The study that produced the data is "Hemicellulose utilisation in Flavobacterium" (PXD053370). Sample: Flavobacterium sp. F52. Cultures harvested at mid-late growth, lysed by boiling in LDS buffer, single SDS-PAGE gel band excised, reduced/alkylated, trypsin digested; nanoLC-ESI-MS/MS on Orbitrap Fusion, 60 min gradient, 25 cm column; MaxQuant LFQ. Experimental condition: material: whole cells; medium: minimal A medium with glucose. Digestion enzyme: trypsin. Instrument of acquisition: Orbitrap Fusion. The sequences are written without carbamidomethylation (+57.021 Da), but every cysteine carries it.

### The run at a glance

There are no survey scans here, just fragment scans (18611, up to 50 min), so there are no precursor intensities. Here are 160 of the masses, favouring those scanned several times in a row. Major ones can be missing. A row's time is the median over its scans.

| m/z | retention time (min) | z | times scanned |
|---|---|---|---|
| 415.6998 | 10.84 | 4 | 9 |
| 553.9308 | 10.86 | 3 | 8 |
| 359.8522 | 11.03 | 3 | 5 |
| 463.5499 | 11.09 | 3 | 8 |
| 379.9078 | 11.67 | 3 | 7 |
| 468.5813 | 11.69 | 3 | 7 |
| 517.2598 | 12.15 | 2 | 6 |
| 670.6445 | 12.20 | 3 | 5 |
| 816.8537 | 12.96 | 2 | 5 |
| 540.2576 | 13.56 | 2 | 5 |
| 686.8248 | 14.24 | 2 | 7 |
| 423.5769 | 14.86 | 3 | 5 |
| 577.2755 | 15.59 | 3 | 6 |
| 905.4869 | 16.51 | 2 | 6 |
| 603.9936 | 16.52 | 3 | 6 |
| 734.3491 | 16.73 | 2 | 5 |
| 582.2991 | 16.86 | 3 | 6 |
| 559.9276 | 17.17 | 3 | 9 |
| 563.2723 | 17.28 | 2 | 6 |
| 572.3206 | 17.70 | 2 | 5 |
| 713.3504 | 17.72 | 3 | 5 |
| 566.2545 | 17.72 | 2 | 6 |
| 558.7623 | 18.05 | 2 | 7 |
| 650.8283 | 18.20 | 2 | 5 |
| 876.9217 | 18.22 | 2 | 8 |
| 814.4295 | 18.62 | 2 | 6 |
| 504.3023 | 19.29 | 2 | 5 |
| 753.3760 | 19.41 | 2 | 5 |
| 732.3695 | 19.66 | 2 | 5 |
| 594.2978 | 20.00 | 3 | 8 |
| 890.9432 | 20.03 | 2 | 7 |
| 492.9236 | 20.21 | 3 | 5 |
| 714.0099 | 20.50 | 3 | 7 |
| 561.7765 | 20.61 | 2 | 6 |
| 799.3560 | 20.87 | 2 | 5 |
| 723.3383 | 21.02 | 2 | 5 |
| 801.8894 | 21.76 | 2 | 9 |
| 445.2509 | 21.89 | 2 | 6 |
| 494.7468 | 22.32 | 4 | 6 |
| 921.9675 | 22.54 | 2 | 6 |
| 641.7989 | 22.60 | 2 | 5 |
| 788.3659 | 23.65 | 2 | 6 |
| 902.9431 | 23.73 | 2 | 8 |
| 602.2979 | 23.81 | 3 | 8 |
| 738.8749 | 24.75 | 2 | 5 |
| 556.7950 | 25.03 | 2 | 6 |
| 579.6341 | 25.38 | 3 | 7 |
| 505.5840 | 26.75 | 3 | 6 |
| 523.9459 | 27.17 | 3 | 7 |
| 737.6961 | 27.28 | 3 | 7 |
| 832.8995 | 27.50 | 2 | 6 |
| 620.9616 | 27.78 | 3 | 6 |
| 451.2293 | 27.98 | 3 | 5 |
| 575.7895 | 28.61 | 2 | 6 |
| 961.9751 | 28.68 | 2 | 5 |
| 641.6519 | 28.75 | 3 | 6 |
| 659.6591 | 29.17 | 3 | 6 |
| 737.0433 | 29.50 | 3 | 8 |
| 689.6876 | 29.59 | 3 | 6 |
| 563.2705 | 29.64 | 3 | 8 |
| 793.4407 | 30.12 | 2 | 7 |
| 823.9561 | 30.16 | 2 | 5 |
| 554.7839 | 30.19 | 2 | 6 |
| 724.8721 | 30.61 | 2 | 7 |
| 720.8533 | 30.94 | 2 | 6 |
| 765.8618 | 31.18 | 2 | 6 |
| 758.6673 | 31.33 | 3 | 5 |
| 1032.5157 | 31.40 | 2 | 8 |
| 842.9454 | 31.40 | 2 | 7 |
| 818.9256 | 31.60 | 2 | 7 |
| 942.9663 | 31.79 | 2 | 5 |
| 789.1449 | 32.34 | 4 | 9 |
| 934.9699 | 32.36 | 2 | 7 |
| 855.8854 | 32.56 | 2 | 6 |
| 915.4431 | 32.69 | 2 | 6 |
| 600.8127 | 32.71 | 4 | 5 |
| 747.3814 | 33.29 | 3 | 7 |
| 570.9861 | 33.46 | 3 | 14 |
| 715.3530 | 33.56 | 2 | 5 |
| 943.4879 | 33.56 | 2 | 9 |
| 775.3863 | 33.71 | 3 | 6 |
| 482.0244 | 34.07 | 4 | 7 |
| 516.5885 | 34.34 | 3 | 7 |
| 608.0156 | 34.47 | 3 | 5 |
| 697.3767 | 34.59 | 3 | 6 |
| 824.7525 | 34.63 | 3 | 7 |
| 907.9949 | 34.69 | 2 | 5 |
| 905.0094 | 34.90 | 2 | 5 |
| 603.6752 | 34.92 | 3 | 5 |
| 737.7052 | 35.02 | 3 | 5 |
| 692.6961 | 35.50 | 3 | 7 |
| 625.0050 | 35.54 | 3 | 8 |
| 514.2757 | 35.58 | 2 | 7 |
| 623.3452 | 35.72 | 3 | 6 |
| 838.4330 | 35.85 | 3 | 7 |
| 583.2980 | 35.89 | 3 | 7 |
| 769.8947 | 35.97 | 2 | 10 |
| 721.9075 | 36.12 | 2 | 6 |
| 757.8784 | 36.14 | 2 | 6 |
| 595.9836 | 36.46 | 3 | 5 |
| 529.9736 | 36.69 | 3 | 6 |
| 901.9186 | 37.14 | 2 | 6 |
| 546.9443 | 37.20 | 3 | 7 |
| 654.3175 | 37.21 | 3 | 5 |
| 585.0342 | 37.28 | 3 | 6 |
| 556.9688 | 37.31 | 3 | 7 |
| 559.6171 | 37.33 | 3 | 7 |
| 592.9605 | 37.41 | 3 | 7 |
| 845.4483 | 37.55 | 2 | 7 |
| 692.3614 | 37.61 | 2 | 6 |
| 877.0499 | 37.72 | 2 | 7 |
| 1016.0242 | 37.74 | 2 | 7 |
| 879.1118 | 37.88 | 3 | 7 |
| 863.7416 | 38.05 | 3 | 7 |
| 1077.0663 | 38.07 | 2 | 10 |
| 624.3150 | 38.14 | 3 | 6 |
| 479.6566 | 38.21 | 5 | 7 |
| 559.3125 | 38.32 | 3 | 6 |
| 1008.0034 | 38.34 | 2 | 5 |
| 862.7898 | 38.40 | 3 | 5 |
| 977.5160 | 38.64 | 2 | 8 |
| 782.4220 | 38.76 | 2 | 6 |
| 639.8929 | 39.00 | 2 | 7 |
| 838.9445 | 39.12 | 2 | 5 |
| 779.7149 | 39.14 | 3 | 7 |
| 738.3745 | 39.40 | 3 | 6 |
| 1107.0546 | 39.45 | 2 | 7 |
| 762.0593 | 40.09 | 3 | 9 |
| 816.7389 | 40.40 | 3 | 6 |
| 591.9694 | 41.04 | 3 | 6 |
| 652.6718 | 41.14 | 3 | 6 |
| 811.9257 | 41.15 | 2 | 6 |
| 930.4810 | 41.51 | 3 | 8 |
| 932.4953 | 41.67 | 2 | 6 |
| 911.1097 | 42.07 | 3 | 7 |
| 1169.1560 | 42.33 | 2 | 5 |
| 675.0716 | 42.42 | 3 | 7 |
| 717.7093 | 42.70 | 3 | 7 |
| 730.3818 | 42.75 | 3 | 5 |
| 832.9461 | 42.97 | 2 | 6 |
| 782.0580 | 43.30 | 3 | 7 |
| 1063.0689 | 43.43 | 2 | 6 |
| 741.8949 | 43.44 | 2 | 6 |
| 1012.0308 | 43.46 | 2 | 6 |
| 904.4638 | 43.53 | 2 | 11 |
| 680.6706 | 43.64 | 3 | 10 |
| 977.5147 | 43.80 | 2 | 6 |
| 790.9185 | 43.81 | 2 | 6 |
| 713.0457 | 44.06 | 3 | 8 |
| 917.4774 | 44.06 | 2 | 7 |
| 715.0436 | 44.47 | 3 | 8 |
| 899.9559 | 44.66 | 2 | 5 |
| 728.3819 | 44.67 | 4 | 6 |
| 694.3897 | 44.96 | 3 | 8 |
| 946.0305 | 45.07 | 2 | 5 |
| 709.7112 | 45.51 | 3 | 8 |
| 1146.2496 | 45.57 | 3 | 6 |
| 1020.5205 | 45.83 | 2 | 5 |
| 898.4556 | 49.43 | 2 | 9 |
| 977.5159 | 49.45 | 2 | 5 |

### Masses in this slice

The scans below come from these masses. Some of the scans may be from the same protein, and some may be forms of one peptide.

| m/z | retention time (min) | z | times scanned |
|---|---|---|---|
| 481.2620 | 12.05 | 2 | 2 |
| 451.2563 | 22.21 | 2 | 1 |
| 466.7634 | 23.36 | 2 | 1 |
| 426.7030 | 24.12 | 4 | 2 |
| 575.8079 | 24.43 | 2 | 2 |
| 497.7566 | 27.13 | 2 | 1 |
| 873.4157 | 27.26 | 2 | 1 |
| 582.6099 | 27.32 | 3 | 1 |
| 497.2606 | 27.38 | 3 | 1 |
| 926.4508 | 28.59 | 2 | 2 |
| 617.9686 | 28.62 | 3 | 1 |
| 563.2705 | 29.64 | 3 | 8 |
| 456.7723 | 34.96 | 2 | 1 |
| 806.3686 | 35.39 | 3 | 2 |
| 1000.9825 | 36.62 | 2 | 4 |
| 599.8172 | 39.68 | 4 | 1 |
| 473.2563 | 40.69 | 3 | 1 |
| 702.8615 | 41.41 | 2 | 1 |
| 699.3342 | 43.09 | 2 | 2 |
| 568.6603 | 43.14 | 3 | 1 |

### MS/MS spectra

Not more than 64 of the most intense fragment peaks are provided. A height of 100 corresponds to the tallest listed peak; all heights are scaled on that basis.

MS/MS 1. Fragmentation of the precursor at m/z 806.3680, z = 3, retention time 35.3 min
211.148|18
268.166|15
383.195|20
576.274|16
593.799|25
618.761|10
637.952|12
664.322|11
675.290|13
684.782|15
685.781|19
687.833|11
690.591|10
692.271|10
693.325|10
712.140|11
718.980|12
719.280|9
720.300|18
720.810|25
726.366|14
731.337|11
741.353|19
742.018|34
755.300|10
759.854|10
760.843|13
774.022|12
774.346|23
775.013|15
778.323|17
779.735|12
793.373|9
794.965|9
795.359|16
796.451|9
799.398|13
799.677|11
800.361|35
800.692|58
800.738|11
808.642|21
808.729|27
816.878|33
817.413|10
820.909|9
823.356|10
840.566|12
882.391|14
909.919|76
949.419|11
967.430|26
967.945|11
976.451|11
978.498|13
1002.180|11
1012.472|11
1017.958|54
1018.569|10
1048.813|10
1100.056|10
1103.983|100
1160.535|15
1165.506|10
Annotated peaks:
ion	m/z
y8	978.50
y10²⁺ +HA	593.80
y12²⁺ +GM	687.83
y13²⁺ +S	731.34
y14²⁺ +G	759.85
y15²⁺ +N	816.88
y16²⁺ +W	909.92
y17²⁺ +D	967.43
y18²⁺ +T	1017.96
y20²⁺ +GD	1103.98
y21²⁺ +L	1160.54
b2 +PL	211.15
b3 +G	268.17
b4 +D	383.20
b13²⁺	684.78
b14²⁺ +A	720.30
p-H2O³⁺	800.36
p-NH3³⁺	800.69
Shortlist: {"PLGDTDWNGSGMHANFSNEVLR": "99%"}

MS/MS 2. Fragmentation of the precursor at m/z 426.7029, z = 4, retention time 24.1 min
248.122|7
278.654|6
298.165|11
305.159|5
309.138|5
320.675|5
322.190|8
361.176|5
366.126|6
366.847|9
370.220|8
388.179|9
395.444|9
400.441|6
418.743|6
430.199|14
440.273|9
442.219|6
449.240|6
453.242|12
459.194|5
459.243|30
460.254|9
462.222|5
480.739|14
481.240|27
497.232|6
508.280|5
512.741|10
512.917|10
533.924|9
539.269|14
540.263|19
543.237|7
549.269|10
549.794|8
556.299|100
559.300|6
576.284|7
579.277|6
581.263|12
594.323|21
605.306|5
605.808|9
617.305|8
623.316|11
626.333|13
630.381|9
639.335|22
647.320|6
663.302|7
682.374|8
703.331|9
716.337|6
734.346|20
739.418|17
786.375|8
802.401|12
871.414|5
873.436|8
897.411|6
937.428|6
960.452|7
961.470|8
Annotated peaks:
ion	m/z
y2 +FR	322.19
y3 +H	459.24
y4 +P	556.30
y4²⁺	278.65
y5 +M(+15.99)	703.33
y7 +AY	937.43
y8²⁺ +S	512.74
y9²⁺ +H	581.26
b4	430.20
y2-NH3	305.16
y3-NH3	442.22
y4-NH3	539.27
y5-CH4SO	639.34
y6-CH4SO	802.40
y7-CH4SO	873.44
y8-CH4SO²⁺	480.74
y9-CH4SO²⁺	549.27
b6-NH3	663.30
Shortlist: {"SQDVLHSAYM(+15.99)PHFR": "99%"}

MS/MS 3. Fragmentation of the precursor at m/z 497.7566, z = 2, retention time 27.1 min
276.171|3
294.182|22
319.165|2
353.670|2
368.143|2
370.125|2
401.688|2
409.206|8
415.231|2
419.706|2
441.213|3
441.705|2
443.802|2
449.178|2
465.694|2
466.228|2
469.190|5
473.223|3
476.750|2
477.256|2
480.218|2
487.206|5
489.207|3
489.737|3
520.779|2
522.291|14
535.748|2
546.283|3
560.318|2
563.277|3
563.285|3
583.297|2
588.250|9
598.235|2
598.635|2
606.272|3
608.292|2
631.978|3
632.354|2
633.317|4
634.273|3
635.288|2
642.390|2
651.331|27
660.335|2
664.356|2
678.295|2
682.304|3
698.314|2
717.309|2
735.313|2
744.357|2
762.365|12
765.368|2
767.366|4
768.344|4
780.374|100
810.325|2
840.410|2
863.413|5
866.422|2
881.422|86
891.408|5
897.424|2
Annotated peaks:
ion	m/z
y2 +FK	294.18
y3 +D	409.21
y4 +L	522.29
y5 +E	651.33
y6 +E	780.37
y7 +T	881.42
y7²⁺	441.21
b4	473.22
y2-H2O	276.17
y5-H2O	633.32
y6-H2O	762.37
y7-H2O	863.41
Shortlist: {"LTEELDFK": "99%"}
From: ACT_7 domain containing protein (BB050_01407, A0A1G5BJH3, Flavobacterium anhuiense)

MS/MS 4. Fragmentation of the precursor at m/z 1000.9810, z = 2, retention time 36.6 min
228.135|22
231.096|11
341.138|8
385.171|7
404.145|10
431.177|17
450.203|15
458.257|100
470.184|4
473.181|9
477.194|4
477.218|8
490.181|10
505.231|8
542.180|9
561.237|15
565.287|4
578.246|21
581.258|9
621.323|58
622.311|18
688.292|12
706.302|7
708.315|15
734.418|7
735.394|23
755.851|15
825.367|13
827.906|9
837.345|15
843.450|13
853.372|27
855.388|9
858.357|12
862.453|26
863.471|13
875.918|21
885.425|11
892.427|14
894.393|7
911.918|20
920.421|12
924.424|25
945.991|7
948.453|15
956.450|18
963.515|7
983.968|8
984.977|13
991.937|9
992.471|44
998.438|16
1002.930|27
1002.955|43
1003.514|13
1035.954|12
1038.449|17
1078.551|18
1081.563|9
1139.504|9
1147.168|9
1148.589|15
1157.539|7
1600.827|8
Annotated peaks:
ion	m/z
y4	458.26
y5 +Y	621.32
y6 +L	734.42
y7 +Q	862.45
y8 +T	963.52
y10 +AN	1148.59
b5	578.25
b6 +Q	706.30
b7 +F	853.37
b8 +A	924.42
b9 +N	1038.45
b10 +T	1139.50
y16-H2O²⁺	956.45
b6-H2O	688.29
p-NH3²⁺	992.47
Shortlist: {"AFETEQFANTQLYPDVK": "99%"}
From: a variant or close relative of Peptidyl-dipeptidase Dcp (SAMN02927916_3538, A0ABY0LZG6, Flavobacterium anhuiense)

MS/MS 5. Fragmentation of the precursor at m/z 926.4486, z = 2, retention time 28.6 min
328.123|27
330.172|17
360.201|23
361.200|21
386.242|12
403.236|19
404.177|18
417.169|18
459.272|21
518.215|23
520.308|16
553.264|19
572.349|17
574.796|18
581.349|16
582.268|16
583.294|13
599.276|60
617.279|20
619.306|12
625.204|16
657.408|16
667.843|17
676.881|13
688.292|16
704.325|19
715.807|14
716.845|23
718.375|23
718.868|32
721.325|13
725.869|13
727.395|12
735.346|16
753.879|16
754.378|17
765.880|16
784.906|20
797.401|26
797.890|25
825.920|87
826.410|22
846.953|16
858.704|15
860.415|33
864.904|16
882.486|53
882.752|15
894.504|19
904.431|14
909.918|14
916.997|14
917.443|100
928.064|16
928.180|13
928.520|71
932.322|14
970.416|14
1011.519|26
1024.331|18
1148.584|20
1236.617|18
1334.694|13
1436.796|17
Annotated peaks:
ion	m/z
y3 +NAR	360.20
y4 +V	459.27
y5 +L	572.35
y7 +FY	882.49
y8 +E	1011.52
y9 +H	1148.58
y9²⁺	574.80
y11 +VS	1334.69
y11²⁺	667.84
y12²⁺ +T	718.38
y13²⁺ +A	753.88
y14²⁺ +S	797.40
y15²⁺ +G	825.92
b5	417.17
b6 +T	518.22
b7 +V	617.28
b8 +S	704.33
b10 +HE	970.42
y16-H2O²⁺	860.42
b4-H2O	328.12
b7-H2O	599.28
p-H2O²⁺	917.44
EFYL internal	553.26
y13²⁺ M+1	754.38
Shortlist: {"NSGSATVSHEFYLVNAR": "99%"}

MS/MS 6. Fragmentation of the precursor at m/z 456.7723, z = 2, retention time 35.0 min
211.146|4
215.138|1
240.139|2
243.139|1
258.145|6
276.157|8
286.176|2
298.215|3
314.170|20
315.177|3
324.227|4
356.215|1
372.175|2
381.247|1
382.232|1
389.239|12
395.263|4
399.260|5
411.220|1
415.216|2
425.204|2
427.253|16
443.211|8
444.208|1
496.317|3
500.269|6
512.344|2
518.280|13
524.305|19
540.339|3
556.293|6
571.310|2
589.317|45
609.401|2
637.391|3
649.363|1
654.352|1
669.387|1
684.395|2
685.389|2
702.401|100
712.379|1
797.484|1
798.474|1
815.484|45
Annotated peaks:
ion	m/z
y2 +EK	276.16
b2 +EI	243.14
b3 +A	314.17
b4 +L	427.25
b5 +L	540.34
b6 +P	637.39
y2-H2O	258.15
a2	215.14
a3	286.18
a4	399.26
a5	512.34
a6	609.40
Shortlist: {"EIALLPEK": "40%", "something unlisted": "60%"}
From: ECF subfamily RNA polymerase sigma-24 factor (NU08_0328, A0A444W4T5, Flavobacterium anhuiense), if the peptide is right

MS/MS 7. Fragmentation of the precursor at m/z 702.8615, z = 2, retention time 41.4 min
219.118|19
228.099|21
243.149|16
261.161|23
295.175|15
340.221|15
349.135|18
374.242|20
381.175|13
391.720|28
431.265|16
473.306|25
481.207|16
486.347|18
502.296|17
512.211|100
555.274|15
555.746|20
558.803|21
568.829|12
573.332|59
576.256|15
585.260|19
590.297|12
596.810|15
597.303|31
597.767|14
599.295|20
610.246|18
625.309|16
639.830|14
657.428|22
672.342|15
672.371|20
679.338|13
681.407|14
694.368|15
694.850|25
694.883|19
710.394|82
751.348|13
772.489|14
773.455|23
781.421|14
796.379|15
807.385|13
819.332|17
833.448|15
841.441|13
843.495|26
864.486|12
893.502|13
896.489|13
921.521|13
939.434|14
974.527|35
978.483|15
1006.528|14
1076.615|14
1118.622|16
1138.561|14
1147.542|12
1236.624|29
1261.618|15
Annotated peaks:
ion	m/z
y3 +INK	374.24
y4 +V	473.31
y6 +AI	657.43
y8 +AD	843.50
y9 +M	974.53
b8	819.33
Shortlist: {"GIMEMADAIVINK": "90%"}
From: Methylmalonyl-CoA mutase metallochaperone MeaB (SAMN02927916_3047, A0ABY0LVS8, Flavobacterium anhuiense)

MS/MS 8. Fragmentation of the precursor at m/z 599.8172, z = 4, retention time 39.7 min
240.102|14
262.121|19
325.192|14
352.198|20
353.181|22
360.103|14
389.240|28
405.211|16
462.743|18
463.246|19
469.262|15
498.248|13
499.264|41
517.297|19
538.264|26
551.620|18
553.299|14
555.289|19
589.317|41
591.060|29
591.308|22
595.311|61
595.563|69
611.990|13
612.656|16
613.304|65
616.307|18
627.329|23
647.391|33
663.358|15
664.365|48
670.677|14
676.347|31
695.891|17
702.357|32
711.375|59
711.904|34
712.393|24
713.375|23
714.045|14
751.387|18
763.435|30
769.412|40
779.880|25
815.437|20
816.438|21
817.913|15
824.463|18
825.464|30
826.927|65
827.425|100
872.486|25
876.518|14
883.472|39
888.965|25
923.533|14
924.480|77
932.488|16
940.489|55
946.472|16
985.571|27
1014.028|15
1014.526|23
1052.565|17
Annotated peaks:
ion	m/z
y3 +LEK	389.24
y4 +Q	517.30
y5 +F	664.37
y6 +Y	827.43
y7 +P	924.48
y7²⁺	462.74
y8 +K	1052.57
y10²⁺ +KL	647.39
y11²⁺ +E	711.90
y12²⁺ +D	769.41
y13²⁺ +D	826.93
y13³⁺	551.62
y14²⁺ +L	883.47
y14³⁺	589.32
y16²⁺ +FN	1014.03
y16³⁺	676.35
y17³⁺ +L	714.05
b10²⁺	616.31
b15²⁺	940.49
b15³⁺	627.33
y6-H2O²⁺	405.21
y13-H2O²⁺	817.91
b2-NH3	240.10
b3-H2O	352.20
b3-NH3	353.18
b4-H2O	499.26
b5-H2O	613.30
p-H2O⁴⁺	595.31
p-NH3⁴⁺	595.56
DDE internal	360.10
y7²⁺ M+1	463.25
y16²⁺ M+1	1014.53
Shortlist: {"QQLFNLDDEKLKPYFQLEK": "99%"}
From: Peptidyl-dipeptidase Dcp (SAMN02927916_3538, A0ABY0LZG6, Flavobacterium anhuiense)

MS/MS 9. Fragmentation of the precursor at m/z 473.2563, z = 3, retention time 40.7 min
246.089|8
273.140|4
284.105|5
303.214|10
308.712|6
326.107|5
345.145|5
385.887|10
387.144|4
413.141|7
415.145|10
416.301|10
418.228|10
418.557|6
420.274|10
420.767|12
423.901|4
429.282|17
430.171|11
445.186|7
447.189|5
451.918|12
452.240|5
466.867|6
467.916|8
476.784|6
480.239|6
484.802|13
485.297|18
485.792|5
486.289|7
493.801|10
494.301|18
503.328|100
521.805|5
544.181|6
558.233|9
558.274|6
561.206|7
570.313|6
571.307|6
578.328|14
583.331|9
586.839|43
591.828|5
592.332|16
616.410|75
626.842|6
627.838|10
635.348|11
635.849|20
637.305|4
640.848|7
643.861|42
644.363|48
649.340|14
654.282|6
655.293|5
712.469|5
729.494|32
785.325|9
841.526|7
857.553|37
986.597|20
Annotated peaks:
ion	m/z
y2 +KR	303.21
y3 +L	416.30
y4 +S	503.33
y5 +L	616.41
y5²⁺	308.71
y6 +L	729.49
y7 +Q	857.55
y7²⁺	429.28
y8 +E	986.60
y8²⁺	493.80
y9²⁺ +W	586.84
y10²⁺ +N	643.86
b2 +MN	246.09
b4 +WE	561.21
y6-NH3	712.47
y7-H2O²⁺	420.27
y7-NH3²⁺	420.77
y8-H2O²⁺	484.80
y9-NH3²⁺	578.33
y10-NH3²⁺	635.35
b3-NH3	415.15
b4-NH3	544.18
b6-NH3	785.33
NWE internal	430.17
y10²⁺ M+1	644.36
Shortlist: {"MNWEQLLSLKR": "99%"}
From: DGTPase (dgt, A0AAC9CY04, Flavobacterium anhuiense)

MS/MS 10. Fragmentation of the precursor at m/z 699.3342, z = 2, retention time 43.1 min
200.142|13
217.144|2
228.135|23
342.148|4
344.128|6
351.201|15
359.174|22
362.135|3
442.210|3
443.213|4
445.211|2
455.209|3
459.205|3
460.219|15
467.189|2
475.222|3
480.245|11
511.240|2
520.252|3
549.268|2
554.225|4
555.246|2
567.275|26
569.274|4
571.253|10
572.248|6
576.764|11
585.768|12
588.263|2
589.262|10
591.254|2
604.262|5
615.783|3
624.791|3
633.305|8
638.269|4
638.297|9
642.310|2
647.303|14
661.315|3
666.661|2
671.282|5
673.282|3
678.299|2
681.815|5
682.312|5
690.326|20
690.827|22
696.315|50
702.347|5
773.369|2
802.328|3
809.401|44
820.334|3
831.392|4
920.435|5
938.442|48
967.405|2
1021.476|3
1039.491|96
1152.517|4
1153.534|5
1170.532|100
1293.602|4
Annotated peaks:
ion	m/z
y3 +FGK	351.20
y4 +E	480.25
y5 +S	567.28
y6 +E	696.32
y7 +L	809.40
y8 +E	938.44
y9 +T	1039.49
y9²⁺	520.25
y10 +M	1170.53
y10²⁺	585.77
y11²⁺ +I	642.31
b2 +NI	228.14
b3 +M	359.17
b4 +T	460.22
b5 +E	589.26
b6 +L	702.35
b7 +E	831.39
y5-H2O	549.27
y6-H2O	678.30
y8-H2O	920.44
y9-H2O	1021.48
y9-H2O²⁺	511.24
y10-H2O	1152.52
y10-H2O²⁺	576.76
y11-H2O²⁺	633.31
b3-NH3	342.15
b4-H2O	442.21
b5-H2O	571.25
a2	200.14
p-H2O²⁺	690.33
p-NH3²⁺	690.83
MTE-H2O internal	344.13
MTE internal	362.14
ELES internal	459.21
IMTE internal	475.22
Shortlist: {"NIMTELESEFGK": "99%"}
From: ACT_7 domain containing protein (BB050_01407, A0A1G5BJH3, Flavobacterium anhuiense)

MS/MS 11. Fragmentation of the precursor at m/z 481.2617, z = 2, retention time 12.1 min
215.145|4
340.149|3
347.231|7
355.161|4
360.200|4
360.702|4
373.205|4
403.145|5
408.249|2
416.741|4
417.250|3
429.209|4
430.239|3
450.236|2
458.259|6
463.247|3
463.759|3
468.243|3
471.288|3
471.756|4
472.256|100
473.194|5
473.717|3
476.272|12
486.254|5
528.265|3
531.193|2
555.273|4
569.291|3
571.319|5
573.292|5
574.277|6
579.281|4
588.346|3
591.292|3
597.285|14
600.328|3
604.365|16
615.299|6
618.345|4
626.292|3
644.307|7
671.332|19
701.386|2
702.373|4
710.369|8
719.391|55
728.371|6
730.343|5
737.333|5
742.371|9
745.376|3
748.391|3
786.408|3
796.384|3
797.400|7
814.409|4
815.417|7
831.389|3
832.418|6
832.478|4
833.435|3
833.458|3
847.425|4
Annotated peaks:
ion	m/z
y3 +LSK	347.23
y4 +E	476.27
y5 +K	604.37
y6 +D	719.39
y6²⁺	360.20
y7 +I	832.48
y7²⁺	416.74
b4	486.25
b5 +E	615.30
b6 +L	728.37
b7 +S	815.42
y4-H2O	458.26
y6-H2O	701.39
y6-NH3	702.37
b3-H2O	340.15
b4-H2O	468.24
b5-H2O	597.29
b6-H2O	710.37
b7-H2O	797.40
p-H2O²⁺	472.26
Shortlist: {"EIDKELSK": "99%"}
From: Peptidyl-dipeptidase Dcp (SAMN02927916_3538, A0ABY0LZG6, Flavobacterium anhuiense)

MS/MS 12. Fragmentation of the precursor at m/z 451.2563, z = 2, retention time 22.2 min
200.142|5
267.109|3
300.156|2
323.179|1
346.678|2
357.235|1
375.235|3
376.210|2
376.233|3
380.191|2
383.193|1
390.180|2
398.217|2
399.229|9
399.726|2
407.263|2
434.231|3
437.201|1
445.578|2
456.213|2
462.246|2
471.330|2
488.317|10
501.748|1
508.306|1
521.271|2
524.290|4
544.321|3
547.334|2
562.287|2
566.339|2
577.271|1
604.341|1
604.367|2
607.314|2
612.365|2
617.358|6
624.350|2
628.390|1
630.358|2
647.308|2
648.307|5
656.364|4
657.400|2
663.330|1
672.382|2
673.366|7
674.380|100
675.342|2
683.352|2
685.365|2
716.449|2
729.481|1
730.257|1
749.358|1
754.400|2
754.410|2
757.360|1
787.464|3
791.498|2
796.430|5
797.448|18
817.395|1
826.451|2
Annotated peaks:
ion	m/z
y3 +TVR	375.24
y4 +I	488.32
y5 +E	617.36
y6 +G	674.38
y7 +I	787.46
y6-H2O	656.36
IGE internal	300.16
Shortlist: {"NIGEITVR": "99%"}
From: ACT_7 domain containing protein (BB050_01407, A0A1G5BJH3, Flavobacterium anhuiense)
Further peaks fit a co-eluting peptide: NIEHLFK (2+), giving y3 407.26, y4 544.32, b5 607.31, y5 673.37

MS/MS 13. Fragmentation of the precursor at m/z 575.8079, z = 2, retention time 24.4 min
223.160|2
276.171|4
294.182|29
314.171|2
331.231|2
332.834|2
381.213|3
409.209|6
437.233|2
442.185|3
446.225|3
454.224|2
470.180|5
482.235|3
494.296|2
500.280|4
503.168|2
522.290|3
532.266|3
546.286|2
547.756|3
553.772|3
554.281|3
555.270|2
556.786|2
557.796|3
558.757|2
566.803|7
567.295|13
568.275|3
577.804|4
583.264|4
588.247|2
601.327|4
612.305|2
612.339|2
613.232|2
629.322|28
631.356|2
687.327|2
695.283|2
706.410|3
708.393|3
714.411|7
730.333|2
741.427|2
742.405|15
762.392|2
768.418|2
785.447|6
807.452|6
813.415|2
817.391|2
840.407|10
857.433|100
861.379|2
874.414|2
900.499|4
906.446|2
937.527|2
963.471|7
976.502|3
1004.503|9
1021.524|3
Relative to scan 3, this peptide measures about 156.10 Da heavier. Shared peaks include that scan's y2, y3 and y4. Shifted by that mass: scan 3's b4 to 629.32 (b5 here).
Annotated peaks:
ion	m/z
y2 +FK	294.18
y3 +D	409.21
y4 +L	522.29
b4	500.28
b5 +E	629.32
b6 +L	742.41
b7 +D	857.43
b8 +F	1004.50
y2-H2O	276.17
y8-H2O	976.50
b5-NH3	612.31
b7-NH3	840.41
a5	601.33
a6	714.41
p-H2O²⁺	566.80
p-NH3²⁺	567.30
Shortlist: {"RLTEELDFK": "99%"}
From: ACT_7 domain containing protein (BB050_01407, A0A1G5BJH3, Flavobacterium anhuiense)
Further peaks fit a co-eluting peptide: GMGGSMHIFSK (2+), giving y3 381.21, y4 494.30, y5 631.36, y6 762.39, y8 906.45, y9 963.47

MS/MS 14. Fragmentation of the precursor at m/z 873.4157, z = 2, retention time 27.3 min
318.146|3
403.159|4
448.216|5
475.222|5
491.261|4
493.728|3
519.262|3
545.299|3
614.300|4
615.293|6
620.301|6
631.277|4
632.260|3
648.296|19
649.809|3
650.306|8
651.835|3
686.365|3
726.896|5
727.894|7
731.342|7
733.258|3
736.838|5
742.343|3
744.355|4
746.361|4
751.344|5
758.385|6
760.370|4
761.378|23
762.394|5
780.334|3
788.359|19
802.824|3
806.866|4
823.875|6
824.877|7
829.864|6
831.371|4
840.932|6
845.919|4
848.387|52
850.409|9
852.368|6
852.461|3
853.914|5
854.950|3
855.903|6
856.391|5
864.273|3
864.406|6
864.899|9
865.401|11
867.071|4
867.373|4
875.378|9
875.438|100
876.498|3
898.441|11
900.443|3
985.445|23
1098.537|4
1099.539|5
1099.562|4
Annotated peaks:
ion	m/z
y4	475.22
y6 +FE	751.34
y7 +P	848.39
y8 +H	985.45
y9 +I	1098.54
y10²⁺ +E	614.30
y11²⁺ +A	649.81
y12²⁺ +Y	731.34
y13²⁺ +N	788.36
y14²⁺ +A	823.88
b4	448.22
b5 +A	519.26
b6 +E	648.30
b7 +I	761.38
b8 +H	898.44
y7-NH3	831.37
b6-NH3	631.28
b7-NH3	744.36
a5	491.26
a6	620.30
p-H2O²⁺	864.41
p-NH3²⁺	864.90
p-NH3²⁺ M+1	865.40
y9 M+1	1099.54
Shortlist: {"VANYAEIHPFENADR": "99%"}
From: DUF4494 domain-containing protein (NU08_1307, A0A444W1V8, Flavobacterium anhuiense)

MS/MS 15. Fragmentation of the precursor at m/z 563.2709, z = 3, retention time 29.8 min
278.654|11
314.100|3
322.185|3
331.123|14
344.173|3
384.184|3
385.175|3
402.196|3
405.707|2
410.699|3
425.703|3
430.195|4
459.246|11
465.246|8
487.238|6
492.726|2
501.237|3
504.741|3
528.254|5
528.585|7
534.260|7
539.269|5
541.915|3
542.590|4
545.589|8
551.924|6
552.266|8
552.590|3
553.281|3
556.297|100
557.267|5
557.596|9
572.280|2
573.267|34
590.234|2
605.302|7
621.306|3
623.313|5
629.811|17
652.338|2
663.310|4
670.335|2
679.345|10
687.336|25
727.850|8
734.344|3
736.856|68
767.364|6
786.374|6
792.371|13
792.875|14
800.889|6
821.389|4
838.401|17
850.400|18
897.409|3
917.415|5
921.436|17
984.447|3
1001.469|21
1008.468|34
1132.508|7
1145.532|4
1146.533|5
Compared with scan 2, this peptide measures about 15.99 Da lighter. The peaks in common include scan 2's b4, y2, y3, y4 and y4²⁺. Shifted by that mass, divided by the ion's charge: scan 2's y5 to 687.34, y7 to 921.44, y8²⁺ to 504.74, y9²⁺ to 573.27.
Annotated peaks:
ion	m/z
y2 +FR	322.19
y3 +H	459.25
y4 +P	556.30
y4²⁺	278.65
y5 +M	687.34
y5²⁺	344.17
y6 +Y	850.40
y6²⁺	425.70
y7 +A	921.44
y8 +S	1008.47
y8²⁺	504.74
y9 +H	1145.53
y9²⁺	573.27
y10²⁺ +L	629.81
y11²⁺ +V	679.35
y12²⁺ +D	736.86
y13²⁺ +Q	800.89
y13³⁺	534.26
b3 +SQD	331.12
b4 +V	430.20
b7 +LHS	767.36
b7²⁺	384.18
b8 +A	838.40
b9 +Y	1001.47
b9²⁺	501.24
b10 +M	1132.51
y4-NH3	539.27
y11-H2O²⁺	670.34
y12-H2O²⁺	727.85
y13-NH3²⁺	792.37
b3-NH3	314.10
b6-NH3	663.31
b8-H2O²⁺	410.70
b9-NH3	984.45
b9-NH3²⁺	492.73
a4	402.20
p-H2O³⁺	557.27
p-NH3³⁺	557.60
DVLH internal	465.25
y13-NH3²⁺ M+1	792.88
y9 M+1	1146.53
Shortlist: {"SQDVLHSAYMPHFR": "99%"}

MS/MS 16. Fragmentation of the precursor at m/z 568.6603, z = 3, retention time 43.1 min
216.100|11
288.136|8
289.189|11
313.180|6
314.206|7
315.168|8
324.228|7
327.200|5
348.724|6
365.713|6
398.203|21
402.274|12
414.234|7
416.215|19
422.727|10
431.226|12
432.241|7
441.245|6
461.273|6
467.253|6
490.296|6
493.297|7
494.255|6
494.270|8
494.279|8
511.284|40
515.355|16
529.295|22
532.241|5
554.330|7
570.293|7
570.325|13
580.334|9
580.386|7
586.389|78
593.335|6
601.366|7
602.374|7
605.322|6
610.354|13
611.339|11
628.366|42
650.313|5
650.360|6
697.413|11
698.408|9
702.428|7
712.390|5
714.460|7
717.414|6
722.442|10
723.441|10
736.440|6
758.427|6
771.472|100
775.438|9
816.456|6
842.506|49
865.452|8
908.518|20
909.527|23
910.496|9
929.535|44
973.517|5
Annotated peaks:
ion	m/z
y3 +AAK	289.19
y4 +L	402.27
y5 +L	515.36
y6 +A	586.39
y7 +Q	714.46
y8 +G	771.47
y9 +A	842.51
y10 +S	929.54
b2 +TN	216.10
b3 +V	315.17
b4 +T	416.22
b5 +L	529.30
b6 +V	628.37
b7 +F	775.44
y7-NH3	697.41
y15-NH3²⁺	736.44
b4-H2O	398.20
b5-H2O	511.28
b6-H2O	610.35
b6-NH3	611.34
b10-NH3	973.52
VTL internal	314.21
TLVF internal	461.27
Shortlist: {"TNVTLVFSAGQALLAAK": "99%"}
From: Probable transaldolase (tal_1, A0AAC9GGR2, Flavobacterium anhuiense)

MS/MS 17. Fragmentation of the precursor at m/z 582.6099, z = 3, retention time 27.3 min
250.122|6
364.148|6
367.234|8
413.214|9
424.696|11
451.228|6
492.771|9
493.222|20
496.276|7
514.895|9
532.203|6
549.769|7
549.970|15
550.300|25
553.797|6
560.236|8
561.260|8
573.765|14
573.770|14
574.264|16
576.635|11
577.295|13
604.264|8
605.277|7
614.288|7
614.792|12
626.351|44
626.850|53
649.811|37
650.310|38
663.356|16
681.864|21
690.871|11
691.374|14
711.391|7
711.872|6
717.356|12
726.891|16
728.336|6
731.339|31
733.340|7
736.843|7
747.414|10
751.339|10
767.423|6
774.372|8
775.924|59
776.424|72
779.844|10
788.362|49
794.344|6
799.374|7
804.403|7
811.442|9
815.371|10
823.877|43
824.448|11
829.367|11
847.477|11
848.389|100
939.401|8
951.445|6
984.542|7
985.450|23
The same neutral mass as scan 14, in a different charge state and at about the same time. Shared peaks include scan 14's y6, y7, y8, y10²⁺, y11²⁺, y12²⁺, y13²⁺ and y14²⁺.
Annotated peaks:
ion	m/z
y5	604.26
y6 +F	751.34
y7 +P	848.39
y7²⁺	424.70
y8 +H	985.45
y8²⁺	493.22
y9²⁺ +I	549.77
y10²⁺ +E	614.29
y11²⁺ +A	649.81
y12²⁺ +Y	731.34
y13²⁺ +N	788.36
y14²⁺ +A	823.88
y6-H2O	733.34
y10-H2O²⁺	605.28
y13-NH3²⁺	779.84
y14-NH3²⁺	815.37
YAE internal	364.15
AEIH internal	451.23
y11²⁺ M+1	650.31
Shortlist: {"VANYAEIHPFENADR": "99%"}
From: DUF4494 domain-containing protein (NU08_1307, A0A444W1V8, Flavobacterium anhuiense)

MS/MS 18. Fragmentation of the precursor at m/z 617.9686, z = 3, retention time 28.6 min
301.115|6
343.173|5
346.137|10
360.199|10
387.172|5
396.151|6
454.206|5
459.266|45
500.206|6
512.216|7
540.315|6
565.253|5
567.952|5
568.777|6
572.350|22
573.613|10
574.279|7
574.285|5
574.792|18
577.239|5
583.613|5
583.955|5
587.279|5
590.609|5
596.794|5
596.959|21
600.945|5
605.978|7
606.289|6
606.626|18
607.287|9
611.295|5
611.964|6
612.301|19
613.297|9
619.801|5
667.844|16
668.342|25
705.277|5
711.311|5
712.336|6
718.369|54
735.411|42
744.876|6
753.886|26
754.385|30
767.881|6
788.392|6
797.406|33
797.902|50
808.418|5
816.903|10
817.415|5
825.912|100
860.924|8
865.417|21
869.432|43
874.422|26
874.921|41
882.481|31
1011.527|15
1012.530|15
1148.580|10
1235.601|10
The same neutral mass as scan 5, at another charge and at about the same time. Shared peaks include scan 5's y8, y9, y9²⁺, y11²⁺, y12²⁺, y13²⁺, y14²⁺ and y15²⁺.
Annotated peaks:
ion	m/z
y3 +NAR	360.20
y4 +V	459.27
y5 +L	572.35
y6 +Y	735.41
y7 +F	882.48
y8 +E	1011.53
y9 +H	1148.58
y9²⁺	574.79
y10 +S	1235.60
y11²⁺ +V	667.84
y12²⁺ +T	718.37
y13²⁺ +A	753.89
y14²⁺ +S	797.41
y15²⁺ +G	825.91
y16²⁺ +S	869.43
b4	346.14
y3-NH3	343.17
y13-H2O²⁺	744.88
y14-H2O²⁺	788.39
y15-H2O²⁺	816.90
y16-NH3²⁺	860.92
b6-H2O	500.21
p-H2O³⁺	611.96
p-NH3³⁺	612.30
HEFY internal	577.24
y11²⁺ M+1	668.34
y13²⁺ M+1	754.39
y14²⁺ M+1	797.90
y8 M+1	1012.53
Shortlist: {"NSGSATVSHEFYLVNAR": "99%"}

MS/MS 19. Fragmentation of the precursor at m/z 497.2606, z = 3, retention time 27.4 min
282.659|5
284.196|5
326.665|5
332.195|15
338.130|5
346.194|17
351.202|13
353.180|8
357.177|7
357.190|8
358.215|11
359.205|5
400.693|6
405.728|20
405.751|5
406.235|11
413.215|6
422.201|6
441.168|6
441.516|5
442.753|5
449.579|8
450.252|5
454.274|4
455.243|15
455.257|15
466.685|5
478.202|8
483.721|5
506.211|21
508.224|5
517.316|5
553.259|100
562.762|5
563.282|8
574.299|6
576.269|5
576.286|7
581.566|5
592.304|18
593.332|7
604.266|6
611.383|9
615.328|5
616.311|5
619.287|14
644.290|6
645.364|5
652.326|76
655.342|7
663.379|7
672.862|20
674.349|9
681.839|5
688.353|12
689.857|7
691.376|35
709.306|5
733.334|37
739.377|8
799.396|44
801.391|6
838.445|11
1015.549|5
Annotated peaks:
ion	m/z
y3 +FGK	351.20
y5 +SD	553.26
y6 +V	652.33
y6²⁺	326.67
y7 +F	799.40
b5	592.30
b6 +V	691.38
b6²⁺	346.19
b7 +F	838.45
b5-H2O	574.30
b6-NH3	674.35
a6	663.38
Shortlist: {"KKGYDVFVSDFGK": "90%"}

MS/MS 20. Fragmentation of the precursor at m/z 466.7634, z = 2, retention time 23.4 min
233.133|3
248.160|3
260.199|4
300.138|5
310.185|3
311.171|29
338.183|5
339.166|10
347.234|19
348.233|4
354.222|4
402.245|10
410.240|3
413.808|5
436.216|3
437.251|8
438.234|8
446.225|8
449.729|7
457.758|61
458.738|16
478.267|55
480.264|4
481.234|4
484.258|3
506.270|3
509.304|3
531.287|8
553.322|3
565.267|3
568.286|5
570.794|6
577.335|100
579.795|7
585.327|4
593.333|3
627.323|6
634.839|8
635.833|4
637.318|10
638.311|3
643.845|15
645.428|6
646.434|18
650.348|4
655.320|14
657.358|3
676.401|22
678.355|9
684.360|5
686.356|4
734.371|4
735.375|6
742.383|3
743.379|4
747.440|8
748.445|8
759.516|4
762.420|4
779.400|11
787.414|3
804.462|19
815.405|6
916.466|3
Annotated peaks:
ion	m/z
y2 +LK	260.20
y4 +MS	478.27
y5 +V	577.34
y6 +V	676.40
y7 +A	747.44
y8 +G	804.46
b4-H2O	338.18
b4-NH3	339.17
b5-H2O	437.25
b5-NH3	438.23
b6-H2O	568.29
b7-H2O	655.32
p-H2O²⁺	457.76
Shortlist: {"QGAVVMSLK": "99%"}
From: ACT_7 domain containing protein (BB050_01407, A0A1G5BJH3, Flavobacterium anhuiense)
Further peaks fit a co-eluting peptide: IKELHTFEGLGR (3+), giving y4 402.25, y5 531.29, y6 678.36, y7 779.40, y8 916.47

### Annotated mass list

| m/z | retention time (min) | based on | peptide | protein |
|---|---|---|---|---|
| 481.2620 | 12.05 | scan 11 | EIDKELSK | Peptidyl-dipeptidase Dcp (A0ABY0LZG6) |
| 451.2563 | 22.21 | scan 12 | NIGEITVR | ACT_7 domain containing protein (A0A1G5BJH3) |
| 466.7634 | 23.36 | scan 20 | QGAVVMSLK | ACT_7 domain containing protein (A0A1G5BJH3) |
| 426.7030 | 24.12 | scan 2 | SQDVLHSAYM(+15.99)PHFR | - |
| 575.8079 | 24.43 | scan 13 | RLTEELDFK | ACT_7 domain containing protein (A0A1G5BJH3) |
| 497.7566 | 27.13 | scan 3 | LTEELDFK | ACT_7 domain containing protein (A0A1G5BJH3) |
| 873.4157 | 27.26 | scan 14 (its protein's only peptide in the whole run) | VANYAEIHPFENADR | DUF4494 domain-containing protein (A0A444W1V8) (rests on one peptide) |
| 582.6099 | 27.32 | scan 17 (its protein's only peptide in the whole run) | VANYAEIHPFENADR | DUF4494 domain-containing protein (A0A444W1V8) (rests on one peptide) |
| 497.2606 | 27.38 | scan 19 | KKGYDVFVSDFGK | - |
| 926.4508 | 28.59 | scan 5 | NSGSATVSHEFYLVNAR | - |
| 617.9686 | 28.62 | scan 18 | NSGSATVSHEFYLVNAR | - |
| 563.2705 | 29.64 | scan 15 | SQDVLHSAYMPHFR | - |
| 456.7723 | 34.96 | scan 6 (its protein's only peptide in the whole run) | EIALLPEK (only a guess) | ECF subfamily RNA polymerase sigma-24 factor (A0A444W4T5), if the peptide is right (rests on one peptide) |
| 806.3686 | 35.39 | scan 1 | PLGDTDWNGSGMHANFSNEVLR | - |
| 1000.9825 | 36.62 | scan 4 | AFETEQFANTQLYPDVK | a variant or close relative of Peptidyl-dipeptidase Dcp (A0ABY0LZG6) |
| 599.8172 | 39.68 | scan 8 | QQLFNLDDEKLKPYFQLEK | Peptidyl-dipeptidase Dcp (A0ABY0LZG6) |
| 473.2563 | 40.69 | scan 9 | MNWEQLLSLKR | dgt |
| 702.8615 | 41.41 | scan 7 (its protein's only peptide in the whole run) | GIMEMADAIVINK | Methylmalonyl-CoA mutase metallochaperone MeaB (A0ABY0LVS8) (rests on one peptide) |
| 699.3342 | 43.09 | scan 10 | NIMTELESEFGK | ACT_7 domain containing protein (A0A1G5BJH3) |
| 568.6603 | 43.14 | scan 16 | TNVTLVFSAGQALLAAK | Probable transaldolase (A0AAC9GGR2) |

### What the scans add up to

- Scans 3, 10, 12, 13 and 20: 5 peptides of ACT_7 domain containing protein (BB050_01407, A0A1G5BJH3, Flavobacterium anhuiense). These scans cover residues 35-46, 50-67 and 78-85 of its 218 residues.
- Scans 4, 8 and 11: 3 peptides of Peptidyl-dipeptidase Dcp (SAMN02927916_3538, A0ABY0LZG6, Flavobacterium anhuiense) or of its close relatives.